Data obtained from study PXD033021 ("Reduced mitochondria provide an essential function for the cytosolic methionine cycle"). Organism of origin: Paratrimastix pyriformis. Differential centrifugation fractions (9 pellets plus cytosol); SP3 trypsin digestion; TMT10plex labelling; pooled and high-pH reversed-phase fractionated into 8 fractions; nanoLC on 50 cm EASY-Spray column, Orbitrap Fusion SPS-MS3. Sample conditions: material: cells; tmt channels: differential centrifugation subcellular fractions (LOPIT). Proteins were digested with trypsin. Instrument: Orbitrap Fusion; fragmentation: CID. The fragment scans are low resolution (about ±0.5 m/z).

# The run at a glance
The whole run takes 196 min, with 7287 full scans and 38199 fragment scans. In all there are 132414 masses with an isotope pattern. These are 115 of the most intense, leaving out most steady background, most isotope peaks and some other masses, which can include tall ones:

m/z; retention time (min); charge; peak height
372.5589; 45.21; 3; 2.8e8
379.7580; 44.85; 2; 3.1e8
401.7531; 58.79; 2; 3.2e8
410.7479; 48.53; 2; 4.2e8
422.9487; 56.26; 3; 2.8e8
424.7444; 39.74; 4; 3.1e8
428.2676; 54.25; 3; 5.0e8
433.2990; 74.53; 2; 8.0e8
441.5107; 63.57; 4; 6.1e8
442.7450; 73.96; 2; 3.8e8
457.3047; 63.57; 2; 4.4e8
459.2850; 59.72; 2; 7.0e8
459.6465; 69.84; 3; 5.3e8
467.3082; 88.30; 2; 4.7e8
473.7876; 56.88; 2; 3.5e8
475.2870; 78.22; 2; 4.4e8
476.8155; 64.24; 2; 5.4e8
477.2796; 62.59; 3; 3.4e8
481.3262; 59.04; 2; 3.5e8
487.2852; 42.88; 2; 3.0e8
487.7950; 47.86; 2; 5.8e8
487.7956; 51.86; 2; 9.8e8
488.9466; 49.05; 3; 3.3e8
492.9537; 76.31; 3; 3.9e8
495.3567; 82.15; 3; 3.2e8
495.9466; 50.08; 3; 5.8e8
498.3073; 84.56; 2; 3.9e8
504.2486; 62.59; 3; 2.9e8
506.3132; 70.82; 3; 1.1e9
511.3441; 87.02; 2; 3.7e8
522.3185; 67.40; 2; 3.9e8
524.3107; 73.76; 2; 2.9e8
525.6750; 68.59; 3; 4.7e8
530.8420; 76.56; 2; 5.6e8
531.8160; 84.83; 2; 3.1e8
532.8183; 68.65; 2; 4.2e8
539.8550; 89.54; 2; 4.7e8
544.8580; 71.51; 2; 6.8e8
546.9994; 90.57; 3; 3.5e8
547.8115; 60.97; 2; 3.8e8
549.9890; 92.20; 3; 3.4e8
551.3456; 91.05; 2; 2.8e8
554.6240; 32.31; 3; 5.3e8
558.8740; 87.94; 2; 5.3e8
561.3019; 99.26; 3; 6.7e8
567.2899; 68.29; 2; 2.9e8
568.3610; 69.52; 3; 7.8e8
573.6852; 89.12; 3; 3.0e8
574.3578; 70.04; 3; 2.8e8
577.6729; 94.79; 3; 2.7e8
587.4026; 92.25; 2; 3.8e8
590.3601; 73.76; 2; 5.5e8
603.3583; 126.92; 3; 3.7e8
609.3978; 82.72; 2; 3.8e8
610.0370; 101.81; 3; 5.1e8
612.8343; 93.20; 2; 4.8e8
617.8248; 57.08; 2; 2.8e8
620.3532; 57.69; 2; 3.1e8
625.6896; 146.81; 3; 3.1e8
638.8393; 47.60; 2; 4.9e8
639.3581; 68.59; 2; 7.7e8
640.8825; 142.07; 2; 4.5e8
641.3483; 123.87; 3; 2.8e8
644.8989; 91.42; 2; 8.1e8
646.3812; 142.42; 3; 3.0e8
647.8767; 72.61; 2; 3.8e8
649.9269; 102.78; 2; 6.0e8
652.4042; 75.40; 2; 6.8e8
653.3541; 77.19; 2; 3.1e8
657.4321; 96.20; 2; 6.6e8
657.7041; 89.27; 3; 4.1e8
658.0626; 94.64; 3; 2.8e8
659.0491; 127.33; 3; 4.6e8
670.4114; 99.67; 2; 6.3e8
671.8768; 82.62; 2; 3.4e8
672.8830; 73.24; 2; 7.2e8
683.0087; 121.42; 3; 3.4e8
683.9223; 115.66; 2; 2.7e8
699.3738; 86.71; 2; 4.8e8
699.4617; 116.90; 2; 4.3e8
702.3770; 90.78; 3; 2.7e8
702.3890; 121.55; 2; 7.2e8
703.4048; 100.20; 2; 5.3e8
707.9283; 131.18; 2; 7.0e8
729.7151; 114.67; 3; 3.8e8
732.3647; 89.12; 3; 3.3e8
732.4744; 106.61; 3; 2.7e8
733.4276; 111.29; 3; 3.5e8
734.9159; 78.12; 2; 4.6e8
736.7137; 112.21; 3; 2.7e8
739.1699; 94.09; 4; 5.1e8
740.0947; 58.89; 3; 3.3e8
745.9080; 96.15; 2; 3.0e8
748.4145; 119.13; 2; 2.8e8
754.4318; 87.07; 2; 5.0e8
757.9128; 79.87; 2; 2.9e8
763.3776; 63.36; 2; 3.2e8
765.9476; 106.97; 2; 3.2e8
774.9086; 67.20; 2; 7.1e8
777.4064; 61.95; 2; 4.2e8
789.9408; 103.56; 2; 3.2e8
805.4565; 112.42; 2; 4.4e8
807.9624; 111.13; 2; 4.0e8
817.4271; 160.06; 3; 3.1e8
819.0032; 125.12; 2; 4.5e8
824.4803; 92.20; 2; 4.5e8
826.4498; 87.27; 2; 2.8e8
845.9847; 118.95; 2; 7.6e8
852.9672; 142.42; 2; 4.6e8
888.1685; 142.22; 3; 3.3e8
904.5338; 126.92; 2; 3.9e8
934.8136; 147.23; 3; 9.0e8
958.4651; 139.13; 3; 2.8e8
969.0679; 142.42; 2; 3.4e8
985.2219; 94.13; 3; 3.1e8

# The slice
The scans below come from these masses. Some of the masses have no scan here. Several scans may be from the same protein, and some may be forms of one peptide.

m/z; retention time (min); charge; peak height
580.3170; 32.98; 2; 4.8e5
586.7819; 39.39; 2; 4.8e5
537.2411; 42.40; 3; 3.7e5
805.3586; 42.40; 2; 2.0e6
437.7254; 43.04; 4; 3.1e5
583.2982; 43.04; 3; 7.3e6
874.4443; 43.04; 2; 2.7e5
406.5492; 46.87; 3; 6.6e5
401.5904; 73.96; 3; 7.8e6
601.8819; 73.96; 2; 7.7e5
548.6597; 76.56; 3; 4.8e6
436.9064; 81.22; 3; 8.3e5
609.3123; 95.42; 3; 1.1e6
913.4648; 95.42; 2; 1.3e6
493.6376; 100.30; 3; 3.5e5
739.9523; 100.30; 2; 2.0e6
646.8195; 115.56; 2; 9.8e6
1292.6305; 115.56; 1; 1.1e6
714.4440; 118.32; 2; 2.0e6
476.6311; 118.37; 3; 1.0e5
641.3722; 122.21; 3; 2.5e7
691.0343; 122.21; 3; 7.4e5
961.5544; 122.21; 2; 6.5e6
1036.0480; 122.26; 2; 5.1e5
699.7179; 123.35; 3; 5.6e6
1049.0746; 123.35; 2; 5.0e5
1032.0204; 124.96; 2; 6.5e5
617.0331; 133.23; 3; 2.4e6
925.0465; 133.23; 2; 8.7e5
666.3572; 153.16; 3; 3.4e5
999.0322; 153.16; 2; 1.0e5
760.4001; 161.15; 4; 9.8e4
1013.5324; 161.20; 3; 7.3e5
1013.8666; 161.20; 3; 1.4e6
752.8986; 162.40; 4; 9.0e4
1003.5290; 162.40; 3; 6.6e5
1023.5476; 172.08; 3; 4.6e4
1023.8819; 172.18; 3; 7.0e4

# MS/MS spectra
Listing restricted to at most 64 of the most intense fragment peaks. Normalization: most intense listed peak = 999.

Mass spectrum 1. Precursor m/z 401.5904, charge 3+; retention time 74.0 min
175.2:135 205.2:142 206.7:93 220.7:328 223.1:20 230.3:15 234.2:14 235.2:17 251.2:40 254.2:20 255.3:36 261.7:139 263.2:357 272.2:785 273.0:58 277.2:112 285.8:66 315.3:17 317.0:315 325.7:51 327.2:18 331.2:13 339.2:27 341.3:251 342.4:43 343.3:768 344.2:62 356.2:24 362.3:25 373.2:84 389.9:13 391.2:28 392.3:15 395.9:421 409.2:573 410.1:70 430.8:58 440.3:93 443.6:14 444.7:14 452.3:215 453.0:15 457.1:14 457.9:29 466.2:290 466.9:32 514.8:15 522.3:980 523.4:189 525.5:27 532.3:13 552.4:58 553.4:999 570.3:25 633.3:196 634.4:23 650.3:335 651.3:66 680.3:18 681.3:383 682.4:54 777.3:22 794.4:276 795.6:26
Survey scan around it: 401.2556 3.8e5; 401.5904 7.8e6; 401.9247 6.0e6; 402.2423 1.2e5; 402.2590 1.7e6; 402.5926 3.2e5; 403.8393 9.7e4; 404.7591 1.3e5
Likeliest peptide: [TMT6plex]-LPIQLHPR 99%
From: Fe-hydrogenase (PAPYR_8158, A0ABQ8UGQ1)
Assignments:
y(1): 175.2
y(2): 272.2
y(3): 409.2
y(3)++: 205.2
y(4): 522.3
y(4)++: 261.7
y(5): 650.3
y(5)++: 325.7
y(7)++: 430.8
b(1): 343.3
b(2): 440.3
b(3): 553.4
b(3)++: 277.2
b(4): 681.3
b(4)++: 341.3
b(5): 794.4
b(6)++: 466.2
y(2)-H2O: 254.2
y(3)-H2O: 391.2
a(3): 525.5
parent-H2O+++: 395.9
y(3) 13C: 410.1
y(4) 13C: 523.4
y(5) 13C: 651.3
b(4) 13C: 682.4
b(5) 13C: 795.6

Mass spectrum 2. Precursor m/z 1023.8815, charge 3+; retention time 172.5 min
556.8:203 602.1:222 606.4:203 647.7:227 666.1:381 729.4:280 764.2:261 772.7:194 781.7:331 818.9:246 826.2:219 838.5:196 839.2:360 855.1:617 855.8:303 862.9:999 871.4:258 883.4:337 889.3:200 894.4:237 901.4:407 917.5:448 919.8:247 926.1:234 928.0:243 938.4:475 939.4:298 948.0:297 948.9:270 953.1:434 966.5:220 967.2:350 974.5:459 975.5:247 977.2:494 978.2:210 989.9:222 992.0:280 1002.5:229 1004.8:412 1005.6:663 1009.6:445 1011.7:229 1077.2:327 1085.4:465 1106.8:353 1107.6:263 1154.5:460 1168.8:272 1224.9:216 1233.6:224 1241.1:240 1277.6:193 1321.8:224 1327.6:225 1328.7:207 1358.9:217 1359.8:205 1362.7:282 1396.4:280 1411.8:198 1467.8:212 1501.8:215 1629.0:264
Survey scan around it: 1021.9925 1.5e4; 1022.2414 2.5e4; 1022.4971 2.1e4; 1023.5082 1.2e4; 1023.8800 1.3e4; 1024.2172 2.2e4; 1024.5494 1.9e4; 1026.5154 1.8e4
Likeliest peptide: [TMT6plex]-LGEGGVLTVFGVFGITEGPAPPPAATDGGR via the M+1 peak 60%; or another sequence or form 40%
From: Uncharacterized protein (PAPYR_1154, A0ABQ8US92), if the peptide is right
Assignments:
y(10): 938.4
y(11): 1009.6
y(12): 1106.8
b(12): 1358.9
b(15)++: 838.5
b(16)++: 889.3
y(10) 13C: 939.4
b(12) 13C: 1359.8

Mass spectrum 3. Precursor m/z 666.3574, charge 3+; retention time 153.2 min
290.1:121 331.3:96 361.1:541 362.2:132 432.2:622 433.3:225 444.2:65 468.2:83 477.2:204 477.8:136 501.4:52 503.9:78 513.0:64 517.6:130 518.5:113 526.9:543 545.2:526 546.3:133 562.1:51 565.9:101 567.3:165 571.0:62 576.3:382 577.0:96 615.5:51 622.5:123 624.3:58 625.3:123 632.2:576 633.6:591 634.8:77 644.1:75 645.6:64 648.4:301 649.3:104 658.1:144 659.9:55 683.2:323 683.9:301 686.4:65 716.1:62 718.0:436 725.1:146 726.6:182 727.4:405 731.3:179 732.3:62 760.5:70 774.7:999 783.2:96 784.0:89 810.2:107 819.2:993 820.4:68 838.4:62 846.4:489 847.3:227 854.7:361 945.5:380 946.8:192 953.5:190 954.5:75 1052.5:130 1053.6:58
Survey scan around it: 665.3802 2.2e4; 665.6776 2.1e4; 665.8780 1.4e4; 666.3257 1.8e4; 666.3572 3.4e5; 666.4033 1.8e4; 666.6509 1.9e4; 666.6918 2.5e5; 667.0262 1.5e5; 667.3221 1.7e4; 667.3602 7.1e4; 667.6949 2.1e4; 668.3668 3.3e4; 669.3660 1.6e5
Likeliest peptide: [TMT6plex]-TLGFW[Trp->Kynurenin]DVVDVSLAADR 90%
From: Fe-hydrogenase (PAPYR_8158, A0ABQ8UGQ1)
Assignments:
y(2): 290.1
y(3): 361.1
y(4): 432.2
y(5): 545.2
y(6): 632.2
y(7): 731.3
y(8): 846.4
y(9): 945.5
b(1): 331.3
b(2): 444.2
b(3): 501.4
b(4): 648.4
b(5): 838.4
b(6): 953.5
b(6)++: 477.2
b(7): 1052.5
b(8)++: 576.3
b(9)++: 633.6
b(10)++: 683.2
b(11)++: 727.4
b(13)++: 819.2
b(14)++: 854.7
b(8)-H2O++: 567.3
b(11)-H2O++: 718.0
y(3) 13C: 362.2
y(4) 13C: 433.3
y(5) 13C: 546.3
b(4) 13C: 649.3
y(7) 13C: 732.3
y(8) 13C: 847.3
b(6) 13C: 954.5
b(7) 13C: 1053.6

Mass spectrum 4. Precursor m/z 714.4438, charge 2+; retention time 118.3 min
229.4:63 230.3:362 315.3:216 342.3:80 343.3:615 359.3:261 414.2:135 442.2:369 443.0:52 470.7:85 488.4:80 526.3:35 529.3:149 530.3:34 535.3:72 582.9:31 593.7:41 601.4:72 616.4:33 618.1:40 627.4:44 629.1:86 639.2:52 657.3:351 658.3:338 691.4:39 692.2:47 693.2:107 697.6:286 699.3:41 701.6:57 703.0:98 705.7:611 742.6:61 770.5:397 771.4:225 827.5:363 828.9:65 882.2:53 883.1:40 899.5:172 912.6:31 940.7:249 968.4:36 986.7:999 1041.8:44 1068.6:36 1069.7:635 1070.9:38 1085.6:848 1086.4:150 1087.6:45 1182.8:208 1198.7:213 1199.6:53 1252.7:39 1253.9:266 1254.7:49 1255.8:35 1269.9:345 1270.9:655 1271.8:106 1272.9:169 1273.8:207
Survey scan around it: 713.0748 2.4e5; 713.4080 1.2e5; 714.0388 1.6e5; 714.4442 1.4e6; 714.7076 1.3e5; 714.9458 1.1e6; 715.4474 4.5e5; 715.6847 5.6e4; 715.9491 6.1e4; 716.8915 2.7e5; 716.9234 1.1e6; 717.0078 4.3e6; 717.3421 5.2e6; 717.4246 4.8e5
Likeliest peptide: [TMT6plex]-LVSQLGLELAR 99%
From: Penicillin acylase 2 (PAPYR_10525, A0ABQ8UCX8)
Assignments:
y(3): 359.3
y(4): 488.4
y(5): 601.4
y(7): 771.4
y(8): 899.5
y(9): 986.7
y(10): 1085.6
b(1): 343.3
b(2): 442.2
b(3): 529.3
b(4): 657.3
b(5): 770.5
b(6): 827.5
b(7): 940.7
b(8): 1069.7
b(9): 1182.8
b(10): 1253.9
y(3)-NH3: 342.3
y(10)-NH3: 1068.6
a(1): 315.3
a(2): 414.2
a(5): 742.6
a(7): 912.6
parent-H2O++: 705.7
b(3) 13C: 530.3
b(8) 13C: 1070.9
y(10) 13C: 1086.4
b(10) 13C: 1254.7

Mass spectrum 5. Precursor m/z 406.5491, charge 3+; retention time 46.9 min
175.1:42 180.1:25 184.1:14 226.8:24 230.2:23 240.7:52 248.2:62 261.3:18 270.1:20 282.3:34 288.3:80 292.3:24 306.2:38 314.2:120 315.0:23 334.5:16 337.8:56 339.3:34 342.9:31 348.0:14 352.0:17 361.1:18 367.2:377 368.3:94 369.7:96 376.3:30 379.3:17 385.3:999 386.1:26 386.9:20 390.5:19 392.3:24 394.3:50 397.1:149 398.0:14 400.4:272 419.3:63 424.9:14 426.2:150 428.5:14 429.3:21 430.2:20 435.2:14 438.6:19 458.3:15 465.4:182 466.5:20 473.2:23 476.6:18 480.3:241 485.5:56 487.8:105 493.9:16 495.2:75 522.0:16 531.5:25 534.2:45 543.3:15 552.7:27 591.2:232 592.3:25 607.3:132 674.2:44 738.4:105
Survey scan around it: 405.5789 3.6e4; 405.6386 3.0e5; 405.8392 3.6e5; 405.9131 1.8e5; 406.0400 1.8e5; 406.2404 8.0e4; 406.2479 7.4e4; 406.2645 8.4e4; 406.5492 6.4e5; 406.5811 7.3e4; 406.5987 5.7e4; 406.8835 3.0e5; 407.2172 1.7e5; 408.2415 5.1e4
Likeliest peptide: [TMT6plex]-HIM[Oxidation]GDMIR 98%
From: Fe-hydrogenase (PAPYR_8158, A0ABQ8UGQ1)
Assignments:
y(1): 175.1
y(2): 288.3
y(3): 419.3
y(5): 591.2
y(6): 738.4
y(6)++: 369.7
y(7)++: 426.2
b(1): 367.2
b(2): 480.3
b(2)++: 240.7
b(3)++: 314.2
b(4)++: 342.9
b(5)++: 400.4
a(1): 339.3
b(1) 13C: 368.3
y(5) 13C: 592.3

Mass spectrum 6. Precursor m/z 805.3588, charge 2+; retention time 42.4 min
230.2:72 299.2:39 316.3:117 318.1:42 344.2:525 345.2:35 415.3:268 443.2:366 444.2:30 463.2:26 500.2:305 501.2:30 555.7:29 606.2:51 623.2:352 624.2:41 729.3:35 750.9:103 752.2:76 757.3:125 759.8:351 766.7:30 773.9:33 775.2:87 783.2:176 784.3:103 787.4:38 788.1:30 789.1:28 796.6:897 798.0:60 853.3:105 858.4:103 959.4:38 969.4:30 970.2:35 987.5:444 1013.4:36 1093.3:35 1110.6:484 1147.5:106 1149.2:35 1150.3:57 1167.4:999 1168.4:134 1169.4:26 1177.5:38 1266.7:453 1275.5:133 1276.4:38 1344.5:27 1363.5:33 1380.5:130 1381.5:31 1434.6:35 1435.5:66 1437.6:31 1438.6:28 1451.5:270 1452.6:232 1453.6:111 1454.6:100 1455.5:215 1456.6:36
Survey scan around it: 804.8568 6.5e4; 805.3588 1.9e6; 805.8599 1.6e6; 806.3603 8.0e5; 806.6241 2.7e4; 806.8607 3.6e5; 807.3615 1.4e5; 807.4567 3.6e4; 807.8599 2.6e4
Likeliest peptide: [TMT6plex]-NVGPC[Carbamidomethyl]TEC[Carbamidomethyl]QC[Carbamidomethyl]R 99%
From: Acyl-CoA-binding protein (PAPYR_9084, A0ABQ8U9A5)
Assignments:
y(3): 463.2
y(4): 623.2
y(5): 752.2
y(6): 853.3
y(7): 1013.4
y(8): 1110.6
y(8)++: 555.7
y(9): 1167.4
y(10): 1266.7
b(1): 344.2
b(2): 443.2
b(3): 500.2
b(5): 757.3
b(6): 858.4
b(7): 987.5
b(8): 1147.5
b(9): 1275.5
b(10): 1435.5
y(2)-NH3: 318.1
y(4)-NH3: 606.2
y(8)-NH3: 1093.3
y(9)-NH3: 1150.3
b(7)-H2O: 969.4
a(1): 316.3
a(2): 415.3
a(5): 729.3
a(7): 959.4
parent-H2O++: 796.6
b(2) 13C: 444.2
b(3) 13C: 501.2
y(4) 13C: 624.2
y(9) 13C: 1168.4
b(9) 13C: 1276.4

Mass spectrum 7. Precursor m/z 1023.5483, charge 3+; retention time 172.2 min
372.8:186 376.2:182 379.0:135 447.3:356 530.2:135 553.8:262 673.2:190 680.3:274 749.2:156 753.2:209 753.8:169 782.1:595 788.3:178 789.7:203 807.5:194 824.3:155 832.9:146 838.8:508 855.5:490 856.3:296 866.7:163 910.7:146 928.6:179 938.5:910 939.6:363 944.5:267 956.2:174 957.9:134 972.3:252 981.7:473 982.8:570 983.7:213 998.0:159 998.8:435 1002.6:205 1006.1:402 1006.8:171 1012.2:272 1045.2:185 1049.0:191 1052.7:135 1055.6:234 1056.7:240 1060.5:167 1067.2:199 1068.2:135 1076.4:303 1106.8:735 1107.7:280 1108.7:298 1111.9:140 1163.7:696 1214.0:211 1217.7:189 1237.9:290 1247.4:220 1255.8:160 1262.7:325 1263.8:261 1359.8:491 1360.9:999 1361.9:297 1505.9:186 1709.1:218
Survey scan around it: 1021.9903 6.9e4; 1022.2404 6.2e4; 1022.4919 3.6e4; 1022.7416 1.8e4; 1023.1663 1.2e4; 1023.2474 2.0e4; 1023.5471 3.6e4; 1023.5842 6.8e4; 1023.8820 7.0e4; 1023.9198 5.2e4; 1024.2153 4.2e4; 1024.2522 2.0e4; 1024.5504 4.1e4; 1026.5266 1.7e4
Likeliest peptide: [TMT6plex]-LGEGGVLTVFGVFGITEGPAPPPAATDGGR 90%
From: Uncharacterized protein (PAPYR_1154, A0ABQ8US92)
Assignments:
y(8)++: 372.8
y(10): 938.5
y(12): 1106.8
y(12)++: 553.8
y(13): 1163.7
y(16)++: 753.8
y(25)++: 1214.0
b(7): 855.5
b(9): 1055.6
b(13): 1505.9
b(15)++: 838.8
b(24)++: 1247.4
b(17)-H2O++: 944.5
a(8): 928.6
y(17)++ or b(14)++: 782.1
y(10) 13C: 939.6

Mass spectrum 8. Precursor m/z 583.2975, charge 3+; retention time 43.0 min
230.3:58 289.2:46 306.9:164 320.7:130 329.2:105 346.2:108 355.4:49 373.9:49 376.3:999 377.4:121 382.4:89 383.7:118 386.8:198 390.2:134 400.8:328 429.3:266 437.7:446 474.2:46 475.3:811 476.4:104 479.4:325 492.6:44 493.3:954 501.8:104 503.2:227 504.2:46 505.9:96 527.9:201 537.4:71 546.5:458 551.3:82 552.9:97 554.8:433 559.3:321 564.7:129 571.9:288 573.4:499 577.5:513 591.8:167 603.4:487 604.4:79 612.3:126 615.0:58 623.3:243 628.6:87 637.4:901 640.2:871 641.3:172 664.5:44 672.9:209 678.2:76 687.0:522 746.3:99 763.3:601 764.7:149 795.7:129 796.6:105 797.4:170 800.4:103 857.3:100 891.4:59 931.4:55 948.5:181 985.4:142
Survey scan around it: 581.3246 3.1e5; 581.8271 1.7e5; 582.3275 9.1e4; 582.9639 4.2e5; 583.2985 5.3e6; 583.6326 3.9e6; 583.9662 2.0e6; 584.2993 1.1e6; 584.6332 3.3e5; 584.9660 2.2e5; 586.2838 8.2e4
Likeliest peptide: [TMT6plex]-C[Carbamidomethyl]IHC[Carbamidomethyl]GQC[Carbamidomethyl]QVK[TMT6plex] 99%
From: Fe-hydrogenase (PAPYR_8158, A0ABQ8UGQ1)
Assignments:
y(1): 376.3
y(3): 603.4
y(4): 763.3
y(4)++: 382.4
y(5): 891.4
y(6): 948.5
y(7)++: 554.8
y(8)++: 623.3
b(1): 390.2
b(2): 503.2
b(3): 640.2
b(3)++: 320.7
b(4): 800.4
b(4)++: 400.8
b(5): 857.3
b(5)++: 429.3
b(6): 985.4
b(6)++: 493.3
b(7)++: 573.4
b(8)++: 637.4
b(9)++: 687.0
y(6)-NH3: 931.4
a(3): 612.3
y(2) or a(2): 475.3
parent-H2O+++: 577.5
y(1) 13C: 377.4
b(2) 13C: 504.2
y(3) 13C: 604.4
b(3) 13C: 641.3

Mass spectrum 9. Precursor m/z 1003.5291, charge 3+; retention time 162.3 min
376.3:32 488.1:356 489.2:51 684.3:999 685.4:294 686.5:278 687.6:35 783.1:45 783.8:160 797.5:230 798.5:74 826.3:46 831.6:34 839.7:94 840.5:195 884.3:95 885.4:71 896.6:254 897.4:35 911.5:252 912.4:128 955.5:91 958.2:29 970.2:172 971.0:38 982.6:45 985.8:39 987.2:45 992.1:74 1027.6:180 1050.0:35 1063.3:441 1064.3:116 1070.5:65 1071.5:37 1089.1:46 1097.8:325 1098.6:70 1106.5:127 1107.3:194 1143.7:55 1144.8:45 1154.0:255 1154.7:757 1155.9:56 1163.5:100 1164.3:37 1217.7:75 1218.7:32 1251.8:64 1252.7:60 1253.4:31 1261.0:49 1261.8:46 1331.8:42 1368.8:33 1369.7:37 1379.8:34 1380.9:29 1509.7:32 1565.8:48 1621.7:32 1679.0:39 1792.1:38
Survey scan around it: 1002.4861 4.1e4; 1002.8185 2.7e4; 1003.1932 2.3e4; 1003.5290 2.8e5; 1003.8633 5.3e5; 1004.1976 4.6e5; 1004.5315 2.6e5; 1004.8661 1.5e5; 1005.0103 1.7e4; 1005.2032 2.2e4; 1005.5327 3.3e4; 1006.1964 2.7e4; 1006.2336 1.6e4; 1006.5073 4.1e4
Likeliest peptide: [TMT6plex]-ATLGNPGAPDGAQWLLFDASLPVPTDR 99%
From: Uncharacterized protein (PAPYR_1154, A0ABQ8US92)
Assignments:
y(4): 488.1
y(6): 684.3
y(7): 797.5
y(8): 884.3
y(9): 955.5
y(10): 1070.5
y(11): 1217.7
b(7): 840.5
b(8): 911.5
b(12): 1251.8
b(13): 1379.8
b(14): 1565.8
b(14)++: 783.8
b(15): 1679.0
b(15)++: 839.7
b(16): 1792.1
b(16)++: 896.6
b(17)++: 970.2
b(18)++: 1027.6
b(19)++: 1063.3
y(18)-H2O++: 992.1
b(20)-H2O++: 1097.8
b(20)++ or b(10)-NH3: 1106.5
b(21)-H2O++ or y(22)-NH3++: 1154.0
b(21)++ or b(11)-NH3: 1163.5
y(4) 13C: 489.2
y(6) 13C: 685.4
y(7) 13C: 798.5
b(8) 13C: 912.4
y(10) 13C: 1071.5
y(11) 13C: 1218.7
b(12) 13C: 1252.7
b(13) 13C: 1380.9

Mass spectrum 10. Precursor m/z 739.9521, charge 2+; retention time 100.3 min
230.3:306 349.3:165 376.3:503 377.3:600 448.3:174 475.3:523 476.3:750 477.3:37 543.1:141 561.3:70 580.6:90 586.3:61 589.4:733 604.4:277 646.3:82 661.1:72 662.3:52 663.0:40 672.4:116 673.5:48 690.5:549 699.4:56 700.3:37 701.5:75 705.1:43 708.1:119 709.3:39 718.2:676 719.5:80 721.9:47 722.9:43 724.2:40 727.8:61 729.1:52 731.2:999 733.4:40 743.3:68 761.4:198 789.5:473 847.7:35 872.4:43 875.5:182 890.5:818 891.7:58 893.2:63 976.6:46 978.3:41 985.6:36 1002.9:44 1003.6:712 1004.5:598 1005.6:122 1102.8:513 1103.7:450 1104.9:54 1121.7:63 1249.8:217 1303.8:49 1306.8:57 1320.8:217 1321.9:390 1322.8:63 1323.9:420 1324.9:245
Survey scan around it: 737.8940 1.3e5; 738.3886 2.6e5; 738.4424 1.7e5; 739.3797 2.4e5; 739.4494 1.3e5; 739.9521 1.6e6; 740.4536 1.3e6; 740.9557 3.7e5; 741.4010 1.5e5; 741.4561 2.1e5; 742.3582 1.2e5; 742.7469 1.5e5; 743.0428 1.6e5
Likeliest peptide: [TMT6plex]-FVLTANEVK[TMT6plex] 99%
From: Fe-hydrogenase (PAPYR_8158, A0ABQ8UGQ1)
Assignments:
y(1): 376.3
y(2): 475.3
y(3): 604.4
y(5): 789.5
y(6): 890.5
y(7): 1003.6
y(8): 1102.8
b(1): 377.3
b(2): 476.3
b(3): 589.4
b(4): 690.5
b(5): 761.4
b(6): 875.5
y(3)-H2O: 586.3
y(4)-NH3: 701.5
y(6)-H2O: 872.4
y(7)-H2O: 985.6
y(8)-H2O++: 543.1
b(4)-H2O: 672.4
a(1): 349.3
a(2): 448.3
a(3): 561.3
a(5): 733.4
a(7): 976.6
parent-H2O++: 731.2
b(2) 13C: 477.3
b(4)-H2O 13C: 673.5

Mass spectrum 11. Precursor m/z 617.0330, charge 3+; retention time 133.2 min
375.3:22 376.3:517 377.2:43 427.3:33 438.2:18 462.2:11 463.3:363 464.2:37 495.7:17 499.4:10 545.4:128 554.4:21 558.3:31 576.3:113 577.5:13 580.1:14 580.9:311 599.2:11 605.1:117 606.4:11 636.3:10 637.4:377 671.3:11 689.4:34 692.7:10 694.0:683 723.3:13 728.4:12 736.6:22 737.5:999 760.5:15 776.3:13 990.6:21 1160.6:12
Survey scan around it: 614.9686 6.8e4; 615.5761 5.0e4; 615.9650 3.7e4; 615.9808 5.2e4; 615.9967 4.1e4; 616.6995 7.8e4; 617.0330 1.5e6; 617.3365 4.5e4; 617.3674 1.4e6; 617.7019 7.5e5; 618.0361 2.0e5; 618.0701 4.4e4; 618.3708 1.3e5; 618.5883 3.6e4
Likeliest peptide: [TMT6plex]-FEQAAVDVALLSK[TMT6plex] 99%
From: Acyl-CoA-binding protein (PAPYR_9084, A0ABQ8U9A5)
Assignments:
y(1): 376.3
y(2): 463.3
y(3): 576.3
y(4): 689.4
b(1): 377.2
b(7): 990.6
b(8)++: 545.4
b(9)++: 580.9
b(10)++: 637.4
b(11)++: 694.0
b(12)++: 737.5
y(3)-H2O: 558.3
y(2) 13C: 464.2
y(3) 13C: 577.5

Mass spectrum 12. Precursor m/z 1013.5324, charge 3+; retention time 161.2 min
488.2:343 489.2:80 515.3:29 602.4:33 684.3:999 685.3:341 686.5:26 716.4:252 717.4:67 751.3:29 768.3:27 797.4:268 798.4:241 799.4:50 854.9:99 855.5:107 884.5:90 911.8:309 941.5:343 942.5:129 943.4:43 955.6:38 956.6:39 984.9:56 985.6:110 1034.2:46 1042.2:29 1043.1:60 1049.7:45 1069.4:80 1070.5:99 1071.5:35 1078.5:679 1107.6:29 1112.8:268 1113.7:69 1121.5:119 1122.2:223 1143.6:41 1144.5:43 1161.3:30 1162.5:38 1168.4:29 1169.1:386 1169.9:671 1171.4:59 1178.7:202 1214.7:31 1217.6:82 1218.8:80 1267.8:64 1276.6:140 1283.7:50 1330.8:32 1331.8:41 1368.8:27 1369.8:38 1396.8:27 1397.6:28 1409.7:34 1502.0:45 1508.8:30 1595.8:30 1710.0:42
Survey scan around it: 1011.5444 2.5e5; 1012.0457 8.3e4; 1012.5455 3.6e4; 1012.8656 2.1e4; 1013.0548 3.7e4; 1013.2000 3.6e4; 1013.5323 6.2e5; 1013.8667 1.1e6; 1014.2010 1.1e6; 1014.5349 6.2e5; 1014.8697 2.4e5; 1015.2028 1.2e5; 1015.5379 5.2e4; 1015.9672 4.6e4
Likeliest peptide: [TMT6plex]-ATLSNPGAPDGAQWLLFDASLPVPTDR 99%
From: Uncharacterized protein (PAPYR_1154, A0ABQ8US92)
Assignments:
y(4): 488.2
y(6): 684.3
y(7): 797.4
y(8): 884.5
y(9): 955.6
y(10): 1070.5
y(11): 1217.6
y(12): 1330.8
y(19)++: 1049.7
y(26)++: 1369.8
b(3): 515.3
b(4): 602.4
b(5): 716.4
b(8): 941.5
b(13): 1409.7
b(14): 1595.8
b(15)++: 854.9
b(16)++: 911.8
b(17)++: 984.9
b(19)++: 1078.5
b(20)++: 1121.5
b(23)++: 1276.6
b(21)-H2O++: 1169.1
y(4) 13C: 489.2
y(6) 13C: 685.3
b(5) 13C: 717.4
b(8) 13C: 942.5
y(10) 13C: 1071.5

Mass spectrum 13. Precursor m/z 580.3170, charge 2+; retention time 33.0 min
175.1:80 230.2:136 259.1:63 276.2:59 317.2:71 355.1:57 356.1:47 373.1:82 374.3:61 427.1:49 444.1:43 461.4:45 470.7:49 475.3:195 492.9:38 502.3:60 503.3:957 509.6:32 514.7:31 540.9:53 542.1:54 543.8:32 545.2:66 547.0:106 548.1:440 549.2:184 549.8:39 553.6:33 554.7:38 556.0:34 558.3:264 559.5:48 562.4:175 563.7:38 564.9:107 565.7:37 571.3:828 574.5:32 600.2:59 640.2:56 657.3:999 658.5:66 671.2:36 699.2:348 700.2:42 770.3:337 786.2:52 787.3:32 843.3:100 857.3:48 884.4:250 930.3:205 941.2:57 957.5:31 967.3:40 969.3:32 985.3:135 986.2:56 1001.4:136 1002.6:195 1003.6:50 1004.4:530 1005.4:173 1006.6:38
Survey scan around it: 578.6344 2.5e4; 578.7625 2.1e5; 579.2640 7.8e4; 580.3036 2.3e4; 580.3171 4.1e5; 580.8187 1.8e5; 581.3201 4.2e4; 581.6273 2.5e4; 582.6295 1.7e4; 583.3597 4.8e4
Likeliest peptide: no reliable match

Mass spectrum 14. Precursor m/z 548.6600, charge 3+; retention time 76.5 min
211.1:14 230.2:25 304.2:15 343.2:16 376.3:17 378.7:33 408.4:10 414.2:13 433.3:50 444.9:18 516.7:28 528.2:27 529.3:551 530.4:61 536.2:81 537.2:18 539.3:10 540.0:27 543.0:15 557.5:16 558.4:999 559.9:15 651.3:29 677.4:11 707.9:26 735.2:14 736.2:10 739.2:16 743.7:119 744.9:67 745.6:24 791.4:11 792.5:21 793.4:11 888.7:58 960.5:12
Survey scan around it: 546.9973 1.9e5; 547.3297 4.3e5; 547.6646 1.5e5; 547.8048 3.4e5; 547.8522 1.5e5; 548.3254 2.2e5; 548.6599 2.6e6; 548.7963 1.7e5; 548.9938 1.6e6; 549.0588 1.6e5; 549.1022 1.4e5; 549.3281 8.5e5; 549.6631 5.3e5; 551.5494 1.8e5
Likeliest peptide: [TMT6plex]-IADARPNMLGK[TMT6plex] 99%
From: Fe-hydrogenase (PAPYR_8158, A0ABQ8UGQ1)
Assignments:
y(2): 433.3
y(5): 791.4
y(8)++: 558.4
y(10)++: 651.3
b(3): 529.3
b(5)++: 378.7
b(3) 13C: 530.4

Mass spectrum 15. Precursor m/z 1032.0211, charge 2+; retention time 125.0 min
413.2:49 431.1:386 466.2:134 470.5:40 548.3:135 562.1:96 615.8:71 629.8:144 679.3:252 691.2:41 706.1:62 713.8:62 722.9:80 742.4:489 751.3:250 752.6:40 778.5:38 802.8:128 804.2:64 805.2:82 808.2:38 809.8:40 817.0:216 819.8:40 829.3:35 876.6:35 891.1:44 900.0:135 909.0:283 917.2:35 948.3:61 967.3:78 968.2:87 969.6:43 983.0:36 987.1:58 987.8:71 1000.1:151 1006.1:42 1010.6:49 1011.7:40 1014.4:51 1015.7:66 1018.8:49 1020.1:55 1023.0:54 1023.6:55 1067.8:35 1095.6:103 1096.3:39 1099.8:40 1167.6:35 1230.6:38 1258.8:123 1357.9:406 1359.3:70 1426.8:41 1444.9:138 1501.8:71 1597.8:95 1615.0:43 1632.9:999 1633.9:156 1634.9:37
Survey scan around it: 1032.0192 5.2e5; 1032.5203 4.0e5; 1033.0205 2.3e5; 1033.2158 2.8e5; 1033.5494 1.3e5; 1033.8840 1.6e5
Likeliest peptide: [TMT6plex]-HVPQLYQYVSGMPSPM 99%
From: Fe-hydrogenase (PAPYR_8158, A0ABQ8UGQ1)
Assignments:
y(4): 431.1
y(5): 562.1
y(7): 706.1
y(8): 805.2
y(9): 968.2
y(14): 1597.8
b(2): 466.2
b(4): 691.2
b(5): 804.2
b(6): 967.3
b(7): 1095.6
b(8): 1258.8
b(8)++: 629.8
b(9): 1357.9
b(9)++: 679.3
b(10): 1444.9
b(11): 1501.8
b(11)++: 751.3
b(12): 1632.9
b(12)++: 817.0
b(14)++: 909.0
y(4)-H2O: 413.2
b(10)-H2O: 1426.8
b(11)-H2O++: 742.4
b(14)-H2O++: 900.0
a(8): 1230.6
parent-H2O++: 1023.0
b(12) 13C: 1633.9

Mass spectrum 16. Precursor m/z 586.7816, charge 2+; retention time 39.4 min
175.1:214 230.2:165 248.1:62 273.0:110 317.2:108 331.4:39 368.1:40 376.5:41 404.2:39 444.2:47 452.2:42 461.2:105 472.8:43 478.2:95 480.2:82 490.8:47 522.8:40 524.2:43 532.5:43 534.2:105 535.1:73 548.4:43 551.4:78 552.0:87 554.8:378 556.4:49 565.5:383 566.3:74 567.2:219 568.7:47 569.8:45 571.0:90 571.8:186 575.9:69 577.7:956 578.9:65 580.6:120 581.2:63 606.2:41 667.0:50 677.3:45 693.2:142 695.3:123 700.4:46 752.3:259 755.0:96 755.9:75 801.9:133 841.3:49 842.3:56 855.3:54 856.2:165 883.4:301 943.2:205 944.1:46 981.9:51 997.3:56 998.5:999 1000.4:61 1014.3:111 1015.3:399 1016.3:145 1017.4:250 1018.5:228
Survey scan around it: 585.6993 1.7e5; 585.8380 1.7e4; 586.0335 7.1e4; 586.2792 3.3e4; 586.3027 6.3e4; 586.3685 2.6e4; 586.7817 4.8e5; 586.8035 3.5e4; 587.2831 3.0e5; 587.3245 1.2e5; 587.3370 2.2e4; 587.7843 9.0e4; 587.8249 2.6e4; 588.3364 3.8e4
Likeliest peptide: [TMT6plex]-SYSQGMDR 99%
From: Uncharacterized protein (PAPYR_1154, A0ABQ8US92)
Assignments:
y(1): 175.1
y(4): 478.2
y(5): 606.2
y(6): 693.2
y(7): 856.2
b(1): 317.2
b(2): 480.2
b(3): 567.2
b(4): 695.3
b(5): 752.3
b(6): 883.4
b(7): 998.5
y(2)-NH3: 273.0
y(3)-NH3: 404.2
y(4)-NH3: 461.2
b(4)-H2O: 677.3
a(2): 452.2
parent-H2O++: 577.7

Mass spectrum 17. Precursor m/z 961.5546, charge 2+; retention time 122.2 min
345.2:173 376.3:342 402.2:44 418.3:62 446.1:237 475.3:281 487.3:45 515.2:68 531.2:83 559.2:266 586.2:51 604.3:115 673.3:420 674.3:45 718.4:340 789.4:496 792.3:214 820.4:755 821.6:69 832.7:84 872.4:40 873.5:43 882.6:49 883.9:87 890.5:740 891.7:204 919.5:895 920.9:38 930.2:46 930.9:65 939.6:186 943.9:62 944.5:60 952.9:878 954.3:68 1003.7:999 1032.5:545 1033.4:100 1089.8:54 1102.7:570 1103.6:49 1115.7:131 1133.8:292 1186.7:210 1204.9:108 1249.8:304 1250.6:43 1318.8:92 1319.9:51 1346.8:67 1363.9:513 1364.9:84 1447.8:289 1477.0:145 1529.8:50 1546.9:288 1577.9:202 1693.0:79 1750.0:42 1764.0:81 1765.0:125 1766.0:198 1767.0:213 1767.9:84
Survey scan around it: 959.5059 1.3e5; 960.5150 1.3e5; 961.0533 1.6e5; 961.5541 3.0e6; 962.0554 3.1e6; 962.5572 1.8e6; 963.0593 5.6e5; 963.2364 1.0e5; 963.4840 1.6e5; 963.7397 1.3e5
Compared with scan 10, this peptide measures about 443.21 Da heavier. Recurring here: that scan's y(1), y(2), y(3), y(5), y(6), y(7) and y(8). Moved by the same mass: scan 10's b(1) to 820.4 (b(5) here), b(2) to 919.5 (b(6) here), b(3) to 1032.5 (b(7) here), b(4) to 1133.8 (b(8) here), b(6) to 1318.8 (b(10) here).
Likeliest peptide: [TMT6plex]-DTINFVLTANEVK[TMT6plex] 99%
From: Fe-hydrogenase (PAPYR_8158, A0ABQ8UGQ1)
Assignments:
y(1): 376.3
y(2): 475.3
y(3): 604.3
y(4): 718.4
y(5): 789.4
y(6): 890.5
y(7): 1003.7
y(8): 1102.7
y(9): 1249.8
y(10): 1363.9
y(11): 1477.0
y(12): 1577.9
b(1): 345.2
b(3): 559.2
b(4): 673.3
b(5): 820.4
b(6): 919.5
b(7): 1032.5
b(8): 1133.8
b(10): 1318.8
b(11): 1447.8
b(12): 1546.9
y(3)-H2O: 586.2
y(6)-H2O: 872.4
y(6)-NH3: 873.5
y(10)-NH3: 1346.8
b(8)-H2O: 1115.7
b(9)-H2O: 1186.7
b(12)-NH3: 1529.8
a(2): 418.3
a(3): 531.2
a(5): 792.3
b(2) or y(6)++: 446.1
parent-H2O++: 952.9
b(4) 13C: 674.3
y(6) 13C: 891.7
b(7) 13C: 1033.4
y(8) 13C: 1103.6
y(9) 13C: 1250.6
b(10) 13C: 1319.9
y(10) 13C: 1364.9

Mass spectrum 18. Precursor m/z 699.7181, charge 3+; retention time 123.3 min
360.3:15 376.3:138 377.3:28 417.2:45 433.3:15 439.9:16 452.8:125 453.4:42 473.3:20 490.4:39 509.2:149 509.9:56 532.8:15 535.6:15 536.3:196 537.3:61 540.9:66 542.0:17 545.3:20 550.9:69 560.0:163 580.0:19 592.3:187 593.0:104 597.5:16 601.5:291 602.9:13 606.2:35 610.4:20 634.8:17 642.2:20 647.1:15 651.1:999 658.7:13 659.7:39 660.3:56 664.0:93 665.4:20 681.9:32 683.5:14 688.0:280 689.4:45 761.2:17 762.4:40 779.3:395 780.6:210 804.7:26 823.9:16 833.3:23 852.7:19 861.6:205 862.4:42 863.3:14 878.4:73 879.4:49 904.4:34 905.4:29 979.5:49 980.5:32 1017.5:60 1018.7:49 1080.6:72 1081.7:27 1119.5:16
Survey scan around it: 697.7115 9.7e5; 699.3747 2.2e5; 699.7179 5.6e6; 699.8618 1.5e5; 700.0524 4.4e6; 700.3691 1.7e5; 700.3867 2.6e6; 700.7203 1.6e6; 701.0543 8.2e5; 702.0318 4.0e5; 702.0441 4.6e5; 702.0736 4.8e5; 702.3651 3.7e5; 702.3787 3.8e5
Likeliest peptide: [TMT6plex]-SAAFLNAITTVDQC[Carbamidomethyl]K[TMT6plex] 99%
From: rRNA-processing protein EFG1 (PAPYR_4074, A0ABQ8URK5)
Assignments:
y(1): 376.3
y(2): 536.3
y(4): 779.3
y(5): 878.4
y(6): 979.5
y(7): 1080.6
y(7)++: 540.9
b(4): 606.2
b(6): 833.3
b(7): 904.4
b(7)++: 452.8
b(8): 1017.5
b(8)++: 509.2
b(9)++: 560.0
b(14)++: 861.6
y(4)-NH3: 762.4
b(10)-H2O++: 601.5
b(11)-H2O++: 651.1
y(1) 13C: 377.3
y(2) 13C: 537.3
y(5) 13C: 879.4
y(6) 13C: 980.5
y(7) 13C: 1081.7

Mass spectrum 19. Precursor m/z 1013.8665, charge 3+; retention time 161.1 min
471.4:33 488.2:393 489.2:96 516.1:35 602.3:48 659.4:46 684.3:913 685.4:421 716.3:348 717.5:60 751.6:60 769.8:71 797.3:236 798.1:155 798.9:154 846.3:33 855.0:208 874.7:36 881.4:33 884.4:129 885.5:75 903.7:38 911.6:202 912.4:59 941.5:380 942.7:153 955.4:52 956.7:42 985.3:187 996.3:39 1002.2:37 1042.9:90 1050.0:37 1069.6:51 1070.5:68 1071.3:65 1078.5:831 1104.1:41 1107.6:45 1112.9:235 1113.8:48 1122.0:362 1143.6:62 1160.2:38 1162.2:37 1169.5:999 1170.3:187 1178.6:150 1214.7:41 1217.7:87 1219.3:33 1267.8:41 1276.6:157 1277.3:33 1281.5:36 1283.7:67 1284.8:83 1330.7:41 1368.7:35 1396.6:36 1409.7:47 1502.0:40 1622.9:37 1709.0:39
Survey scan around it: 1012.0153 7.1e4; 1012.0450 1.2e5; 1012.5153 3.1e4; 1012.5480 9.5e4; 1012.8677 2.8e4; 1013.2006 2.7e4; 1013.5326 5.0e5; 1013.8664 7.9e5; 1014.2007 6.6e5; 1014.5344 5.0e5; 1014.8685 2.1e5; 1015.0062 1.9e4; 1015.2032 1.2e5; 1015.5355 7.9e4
Likeliest peptide: [TMT6plex]-ATLSNPGAPDGAQWLLFDASLPVPTDR via the M+1 peak 98%
From: Uncharacterized protein (PAPYR_1154, A0ABQ8US92)
Assignments:
y(4): 488.2
y(6): 684.3
y(7): 797.3
y(8): 884.4
y(9): 955.4
y(10): 1070.5
y(12): 1330.7
y(19)++: 1050.0
y(22)++: 1162.2
y(23)++: 1219.3
b(4): 602.3
b(5): 716.3
b(8): 941.5
b(12): 1281.5
b(13): 1409.7
b(15): 1709.0
b(15)++: 855.0
b(16)++: 911.6
b(17)++: 985.3
b(18)++: 1042.9
b(19)++: 1078.5
b(20)++: 1122.0
b(23)++: 1276.6
b(22)-H2O++ or y(11): 1217.7
y(4) 13C: 489.2
y(6) 13C: 685.4
b(5) 13C: 717.5
y(7) 13C: 798.1
y(8) 13C: 885.5
b(8) 13C: 942.7

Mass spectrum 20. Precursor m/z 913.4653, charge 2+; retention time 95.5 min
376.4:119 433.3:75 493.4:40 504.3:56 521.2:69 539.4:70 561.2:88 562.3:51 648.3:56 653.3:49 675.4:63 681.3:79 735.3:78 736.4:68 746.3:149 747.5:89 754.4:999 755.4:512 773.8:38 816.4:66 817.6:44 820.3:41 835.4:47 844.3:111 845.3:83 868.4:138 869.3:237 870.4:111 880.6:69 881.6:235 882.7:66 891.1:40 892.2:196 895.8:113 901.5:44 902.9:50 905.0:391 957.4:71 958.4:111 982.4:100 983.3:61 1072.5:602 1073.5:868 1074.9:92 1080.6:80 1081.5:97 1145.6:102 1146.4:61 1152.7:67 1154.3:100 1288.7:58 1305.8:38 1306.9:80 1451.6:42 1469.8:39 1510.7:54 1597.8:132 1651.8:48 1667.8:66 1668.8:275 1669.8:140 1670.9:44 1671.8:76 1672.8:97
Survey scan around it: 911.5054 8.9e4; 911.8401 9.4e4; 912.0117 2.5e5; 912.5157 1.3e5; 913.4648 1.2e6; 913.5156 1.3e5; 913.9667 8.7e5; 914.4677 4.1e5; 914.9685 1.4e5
Likeliest peptide: [TMT6plex]-SGFC[Carbamidomethyl]YIDGGTYK[TMT6plex] 99%
From: Uncharacterized protein (PAPYR_8033, A0ABQ8UBH6)
Assignments:
y(1): 376.4
y(2): 539.4
y(5): 754.4
y(6): 869.3
y(7): 982.4
y(8): 1145.6
y(9): 1305.8
b(4): 681.3
b(5): 844.3
b(6): 957.4
b(7): 1072.5
y(9)-NH3: 1288.7
y(11)-H2O++: 746.3
b(3)-NH3: 504.3
a(3): 493.4
a(5): 816.4
y(5) 13C: 755.4
y(6) 13C: 870.4
y(7) 13C: 983.3
y(8) 13C: 1146.4

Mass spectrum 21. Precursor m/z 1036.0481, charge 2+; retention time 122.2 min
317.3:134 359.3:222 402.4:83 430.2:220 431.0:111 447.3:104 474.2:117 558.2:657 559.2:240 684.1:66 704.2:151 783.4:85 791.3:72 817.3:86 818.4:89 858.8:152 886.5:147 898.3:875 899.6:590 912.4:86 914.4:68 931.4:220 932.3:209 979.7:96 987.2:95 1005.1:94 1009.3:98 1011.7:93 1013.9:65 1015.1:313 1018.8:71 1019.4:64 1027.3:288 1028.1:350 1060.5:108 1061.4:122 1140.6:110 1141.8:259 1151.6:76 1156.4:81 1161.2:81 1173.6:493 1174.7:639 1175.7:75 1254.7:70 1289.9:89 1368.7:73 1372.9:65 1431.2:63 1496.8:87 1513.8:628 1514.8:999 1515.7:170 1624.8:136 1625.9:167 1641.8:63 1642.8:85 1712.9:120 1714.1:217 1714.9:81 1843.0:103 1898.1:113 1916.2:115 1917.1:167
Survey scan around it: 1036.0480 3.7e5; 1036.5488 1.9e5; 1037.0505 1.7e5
Likeliest peptide: [TMT6plex]-SIQPQDLENITEDAIR 99%
From: Splicing factor 3B subunit 2 (PAPYR_4413, A0ABQ8UMZ3)
Assignments:
y(3): 359.3
y(4): 474.2
y(6): 704.2
y(7): 817.3
y(8): 931.4
y(9): 1060.5
y(10): 1173.6
y(13): 1513.8
y(14): 1641.8
b(1): 317.3
b(2): 430.2
b(3): 558.2
b(5): 783.4
b(6): 898.3
b(7): 1011.7
b(8): 1140.6
b(9): 1254.7
b(13): 1712.9
y(8)-NH3: 914.4
y(13)-NH3: 1496.8
a(2): 402.4
parent-H2O++: 1027.3
b(3) 13C: 559.2

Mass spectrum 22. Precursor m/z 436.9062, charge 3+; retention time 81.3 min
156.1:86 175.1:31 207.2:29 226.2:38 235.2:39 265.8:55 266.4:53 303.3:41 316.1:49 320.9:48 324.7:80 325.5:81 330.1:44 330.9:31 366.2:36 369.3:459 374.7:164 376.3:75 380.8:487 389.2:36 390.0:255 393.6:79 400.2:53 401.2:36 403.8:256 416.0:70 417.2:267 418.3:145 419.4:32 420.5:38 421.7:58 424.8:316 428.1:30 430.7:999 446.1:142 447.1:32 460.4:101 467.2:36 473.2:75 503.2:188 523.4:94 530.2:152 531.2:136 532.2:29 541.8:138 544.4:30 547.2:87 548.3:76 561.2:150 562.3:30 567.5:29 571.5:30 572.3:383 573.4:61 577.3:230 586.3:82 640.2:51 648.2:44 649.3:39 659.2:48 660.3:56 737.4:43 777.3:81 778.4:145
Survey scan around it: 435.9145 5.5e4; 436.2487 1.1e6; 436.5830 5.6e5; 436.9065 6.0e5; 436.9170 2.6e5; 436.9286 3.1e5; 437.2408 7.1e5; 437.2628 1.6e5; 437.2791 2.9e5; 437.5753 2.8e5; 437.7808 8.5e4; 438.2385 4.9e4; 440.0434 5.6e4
Likeliest peptide: [TMT6plex]-WGVPHIYAH 99%
From: Penicillin acylase 2 (PAPYR_10525, A0ABQ8UCX8)
Assignments:
y(1): 156.1
y(3): 390.0
y(4): 503.2
y(5): 640.2
y(6): 737.4
y(6)++: 369.3
b(2): 473.2
b(3): 572.3
b(5)++: 403.8
b(6)++: 460.4
b(7)++: 541.8
b(8)++: 577.3
a(3): 544.4
parent-H2O+++: 430.7
b(3) 13C: 573.4

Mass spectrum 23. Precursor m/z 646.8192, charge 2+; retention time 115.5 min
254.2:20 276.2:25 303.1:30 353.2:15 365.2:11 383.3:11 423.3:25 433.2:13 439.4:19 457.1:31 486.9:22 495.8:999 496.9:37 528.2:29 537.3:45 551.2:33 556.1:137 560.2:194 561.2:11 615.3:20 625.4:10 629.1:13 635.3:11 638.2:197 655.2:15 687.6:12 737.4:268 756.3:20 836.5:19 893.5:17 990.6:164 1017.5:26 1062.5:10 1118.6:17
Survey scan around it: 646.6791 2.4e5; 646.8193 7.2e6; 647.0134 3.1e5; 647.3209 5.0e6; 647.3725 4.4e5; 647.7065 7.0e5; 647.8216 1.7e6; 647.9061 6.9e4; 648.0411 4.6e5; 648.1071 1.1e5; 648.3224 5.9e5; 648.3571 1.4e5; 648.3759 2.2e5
Likeliest peptide: [Acetyl]-MEPGVVTNFTR 99%
From: Fe-hydrogenase (PAPYR_8158, A0ABQ8UGQ1)
Assignments:
y(2): 276.2
y(3): 423.3
y(4): 537.3
y(6): 737.4
y(9): 990.6
y(9)++: 495.8
y(10)++: 560.2
b(2): 303.1
b(4): 457.1
b(5): 556.1
b(9): 1017.5
y(9)-H2O++: 486.9
y(10)-H2O++: 551.2
a(5): 528.2

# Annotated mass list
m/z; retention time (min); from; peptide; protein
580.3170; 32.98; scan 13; not assigned; -
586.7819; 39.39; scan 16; [TMT6plex]-SYSQGMDR; Uncharacterized protein (A0ABQ8US92)
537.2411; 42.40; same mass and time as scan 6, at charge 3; [TMT6plex]-NVGPC[Carbamidomethyl]TEC[Carbamidomethyl]QC[Carbamidomethyl]R; Acyl-CoA-binding protein (A0ABQ8U9A5)
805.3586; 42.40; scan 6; [TMT6plex]-NVGPC[Carbamidomethyl]TEC[Carbamidomethyl]QC[Carbamidomethyl]R; Acyl-CoA-binding protein (A0ABQ8U9A5)
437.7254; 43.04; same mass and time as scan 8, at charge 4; [TMT6plex]-C[Carbamidomethyl]IHC[Carbamidomethyl]GQC[Carbamidomethyl]QVK[TMT6plex]; Fe-hydrogenase (A0ABQ8UGQ1)
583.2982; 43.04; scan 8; [TMT6plex]-C[Carbamidomethyl]IHC[Carbamidomethyl]GQC[Carbamidomethyl]QVK[TMT6plex]; Fe-hydrogenase (A0ABQ8UGQ1)
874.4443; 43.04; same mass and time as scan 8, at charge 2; [TMT6plex]-C[Carbamidomethyl]IHC[Carbamidomethyl]GQC[Carbamidomethyl]QVK[TMT6plex]; Fe-hydrogenase (A0ABQ8UGQ1)
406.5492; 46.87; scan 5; [TMT6plex]-HIM[Oxidation]GDMIR; Fe-hydrogenase (A0ABQ8UGQ1)
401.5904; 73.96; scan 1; [TMT6plex]-LPIQLHPR; Fe-hydrogenase (A0ABQ8UGQ1)
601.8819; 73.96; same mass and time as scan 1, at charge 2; [TMT6plex]-LPIQLHPR; Fe-hydrogenase (A0ABQ8UGQ1)
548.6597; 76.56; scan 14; [TMT6plex]-IADARPNMLGK[TMT6plex]; Fe-hydrogenase (A0ABQ8UGQ1)
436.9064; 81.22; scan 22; [TMT6plex]-WGVPHIYAH; Penicillin acylase 2 (A0ABQ8UCX8)
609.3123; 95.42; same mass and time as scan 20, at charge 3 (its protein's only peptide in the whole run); [TMT6plex]-SGFC[Carbamidomethyl]YIDGGTYK[TMT6plex]; Uncharacterized protein (A0ABQ8UBH6) (rests on one peptide)
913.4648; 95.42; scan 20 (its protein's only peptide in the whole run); [TMT6plex]-SGFC[Carbamidomethyl]YIDGGTYK[TMT6plex]; Uncharacterized protein (A0ABQ8UBH6) (rests on one peptide)
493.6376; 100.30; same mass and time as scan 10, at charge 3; [TMT6plex]-FVLTANEVK[TMT6plex]; Fe-hydrogenase (A0ABQ8UGQ1)
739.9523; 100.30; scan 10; [TMT6plex]-FVLTANEVK[TMT6plex]; Fe-hydrogenase (A0ABQ8UGQ1)
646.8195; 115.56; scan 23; [Acetyl]-MEPGVVTNFTR; Fe-hydrogenase (A0ABQ8UGQ1)
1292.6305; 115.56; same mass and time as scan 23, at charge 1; [Acetyl]-MEPGVVTNFTR; Fe-hydrogenase (A0ABQ8UGQ1)
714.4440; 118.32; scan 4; [TMT6plex]-LVSQLGLELAR; Penicillin acylase 2 (A0ABQ8UCX8)
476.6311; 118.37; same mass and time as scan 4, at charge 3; [TMT6plex]-LVSQLGLELAR; Penicillin acylase 2 (A0ABQ8UCX8)
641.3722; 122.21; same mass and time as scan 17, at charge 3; [TMT6plex]-DTINFVLTANEVK[TMT6plex]; Fe-hydrogenase (A0ABQ8UGQ1)
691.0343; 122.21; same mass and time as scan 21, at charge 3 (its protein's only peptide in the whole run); [TMT6plex]-SIQPQDLENITEDAIR; Splicing factor 3B subunit 2 (A0ABQ8UMZ3) (rests on one peptide)
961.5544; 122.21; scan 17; [TMT6plex]-DTINFVLTANEVK[TMT6plex]; Fe-hydrogenase (A0ABQ8UGQ1)
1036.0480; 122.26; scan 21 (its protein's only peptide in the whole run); [TMT6plex]-SIQPQDLENITEDAIR; Splicing factor 3B subunit 2 (A0ABQ8UMZ3) (rests on one peptide)
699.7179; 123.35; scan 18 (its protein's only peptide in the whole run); [TMT6plex]-SAAFLNAITTVDQC[Carbamidomethyl]K[TMT6plex]; rRNA-processing protein EFG1 (A0ABQ8URK5) (rests on one peptide)
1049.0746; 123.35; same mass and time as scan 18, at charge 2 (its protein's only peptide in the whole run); [TMT6plex]-SAAFLNAITTVDQC[Carbamidomethyl]K[TMT6plex]; rRNA-processing protein EFG1 (A0ABQ8URK5) (rests on one peptide)
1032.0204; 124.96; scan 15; [TMT6plex]-HVPQLYQYVSGMPSPM; Fe-hydrogenase (A0ABQ8UGQ1)
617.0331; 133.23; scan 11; [TMT6plex]-FEQAAVDVALLSK[TMT6plex]; Acyl-CoA-binding protein (A0ABQ8U9A5)
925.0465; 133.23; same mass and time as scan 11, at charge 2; [TMT6plex]-FEQAAVDVALLSK[TMT6plex]; Acyl-CoA-binding protein (A0ABQ8U9A5)
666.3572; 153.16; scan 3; [TMT6plex]-TLGFW[Trp->Kynurenin]DVVDVSLAADR; Fe-hydrogenase (A0ABQ8UGQ1)
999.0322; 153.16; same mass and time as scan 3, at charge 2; [TMT6plex]-TLGFW[Trp->Kynurenin]DVVDVSLAADR; Fe-hydrogenase (A0ABQ8UGQ1)
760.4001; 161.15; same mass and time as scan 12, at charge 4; [TMT6plex]-ATLSNPGAPDGAQWLLFDASLPVPTDR; Uncharacterized protein (A0ABQ8US92)
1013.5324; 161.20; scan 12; [TMT6plex]-ATLSNPGAPDGAQWLLFDASLPVPTDR; Uncharacterized protein (A0ABQ8US92)
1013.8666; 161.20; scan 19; [TMT6plex]-ATLSNPGAPDGAQWLLFDASLPVPTDR via the M+1 peak; Uncharacterized protein (A0ABQ8US92)
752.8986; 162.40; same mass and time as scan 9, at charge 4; [TMT6plex]-ATLGNPGAPDGAQWLLFDASLPVPTDR; Uncharacterized protein (A0ABQ8US92)
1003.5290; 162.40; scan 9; [TMT6plex]-ATLGNPGAPDGAQWLLFDASLPVPTDR; Uncharacterized protein (A0ABQ8US92)
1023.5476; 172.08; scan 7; [TMT6plex]-LGEGGVLTVFGVFGITEGPAPPPAATDGGR; Uncharacterized protein (A0ABQ8US92)
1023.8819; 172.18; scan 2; [TMT6plex]-LGEGGVLTVFGVFGITEGPAPPPAATDGGR via the M+1 peak (uncertain); Uncharacterized protein (A0ABQ8US92), if the peptide is right

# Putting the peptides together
- Scans 1, 3, 5, 8, 10, 14, 15, 17 and 23: 9 peptides of Fe-hydrogenase (PAPYR_8158, A0ABQ8UGQ1). These scans cover residues 1-11, 36-43, 199-208, 258-273, 309-332, 357-369 and 526-536 of its 592 residues.
- Scans 4 and 22: 2 peptides of Penicillin acylase 2 (PAPYR_10525, A0ABQ8UCX8). These scans cover residues 41-49 and 181-191 of its 1042 residues.
- Scans 6 and 11: 2 peptides of Acyl-CoA-binding protein (PAPYR_9084, A0ABQ8U9A5). These scans cover residues 38-48 and 145-157 of its 223 residues.
- Scans 7, 9, 12, 16 and 19: 4 peptides of Uncharacterized protein (PAPYR_1154, A0ABQ8US92). These scans cover residues 230-237, 599-625, 635-664 and 792-818 of its 1037 residues. Scan 2 may belong here too.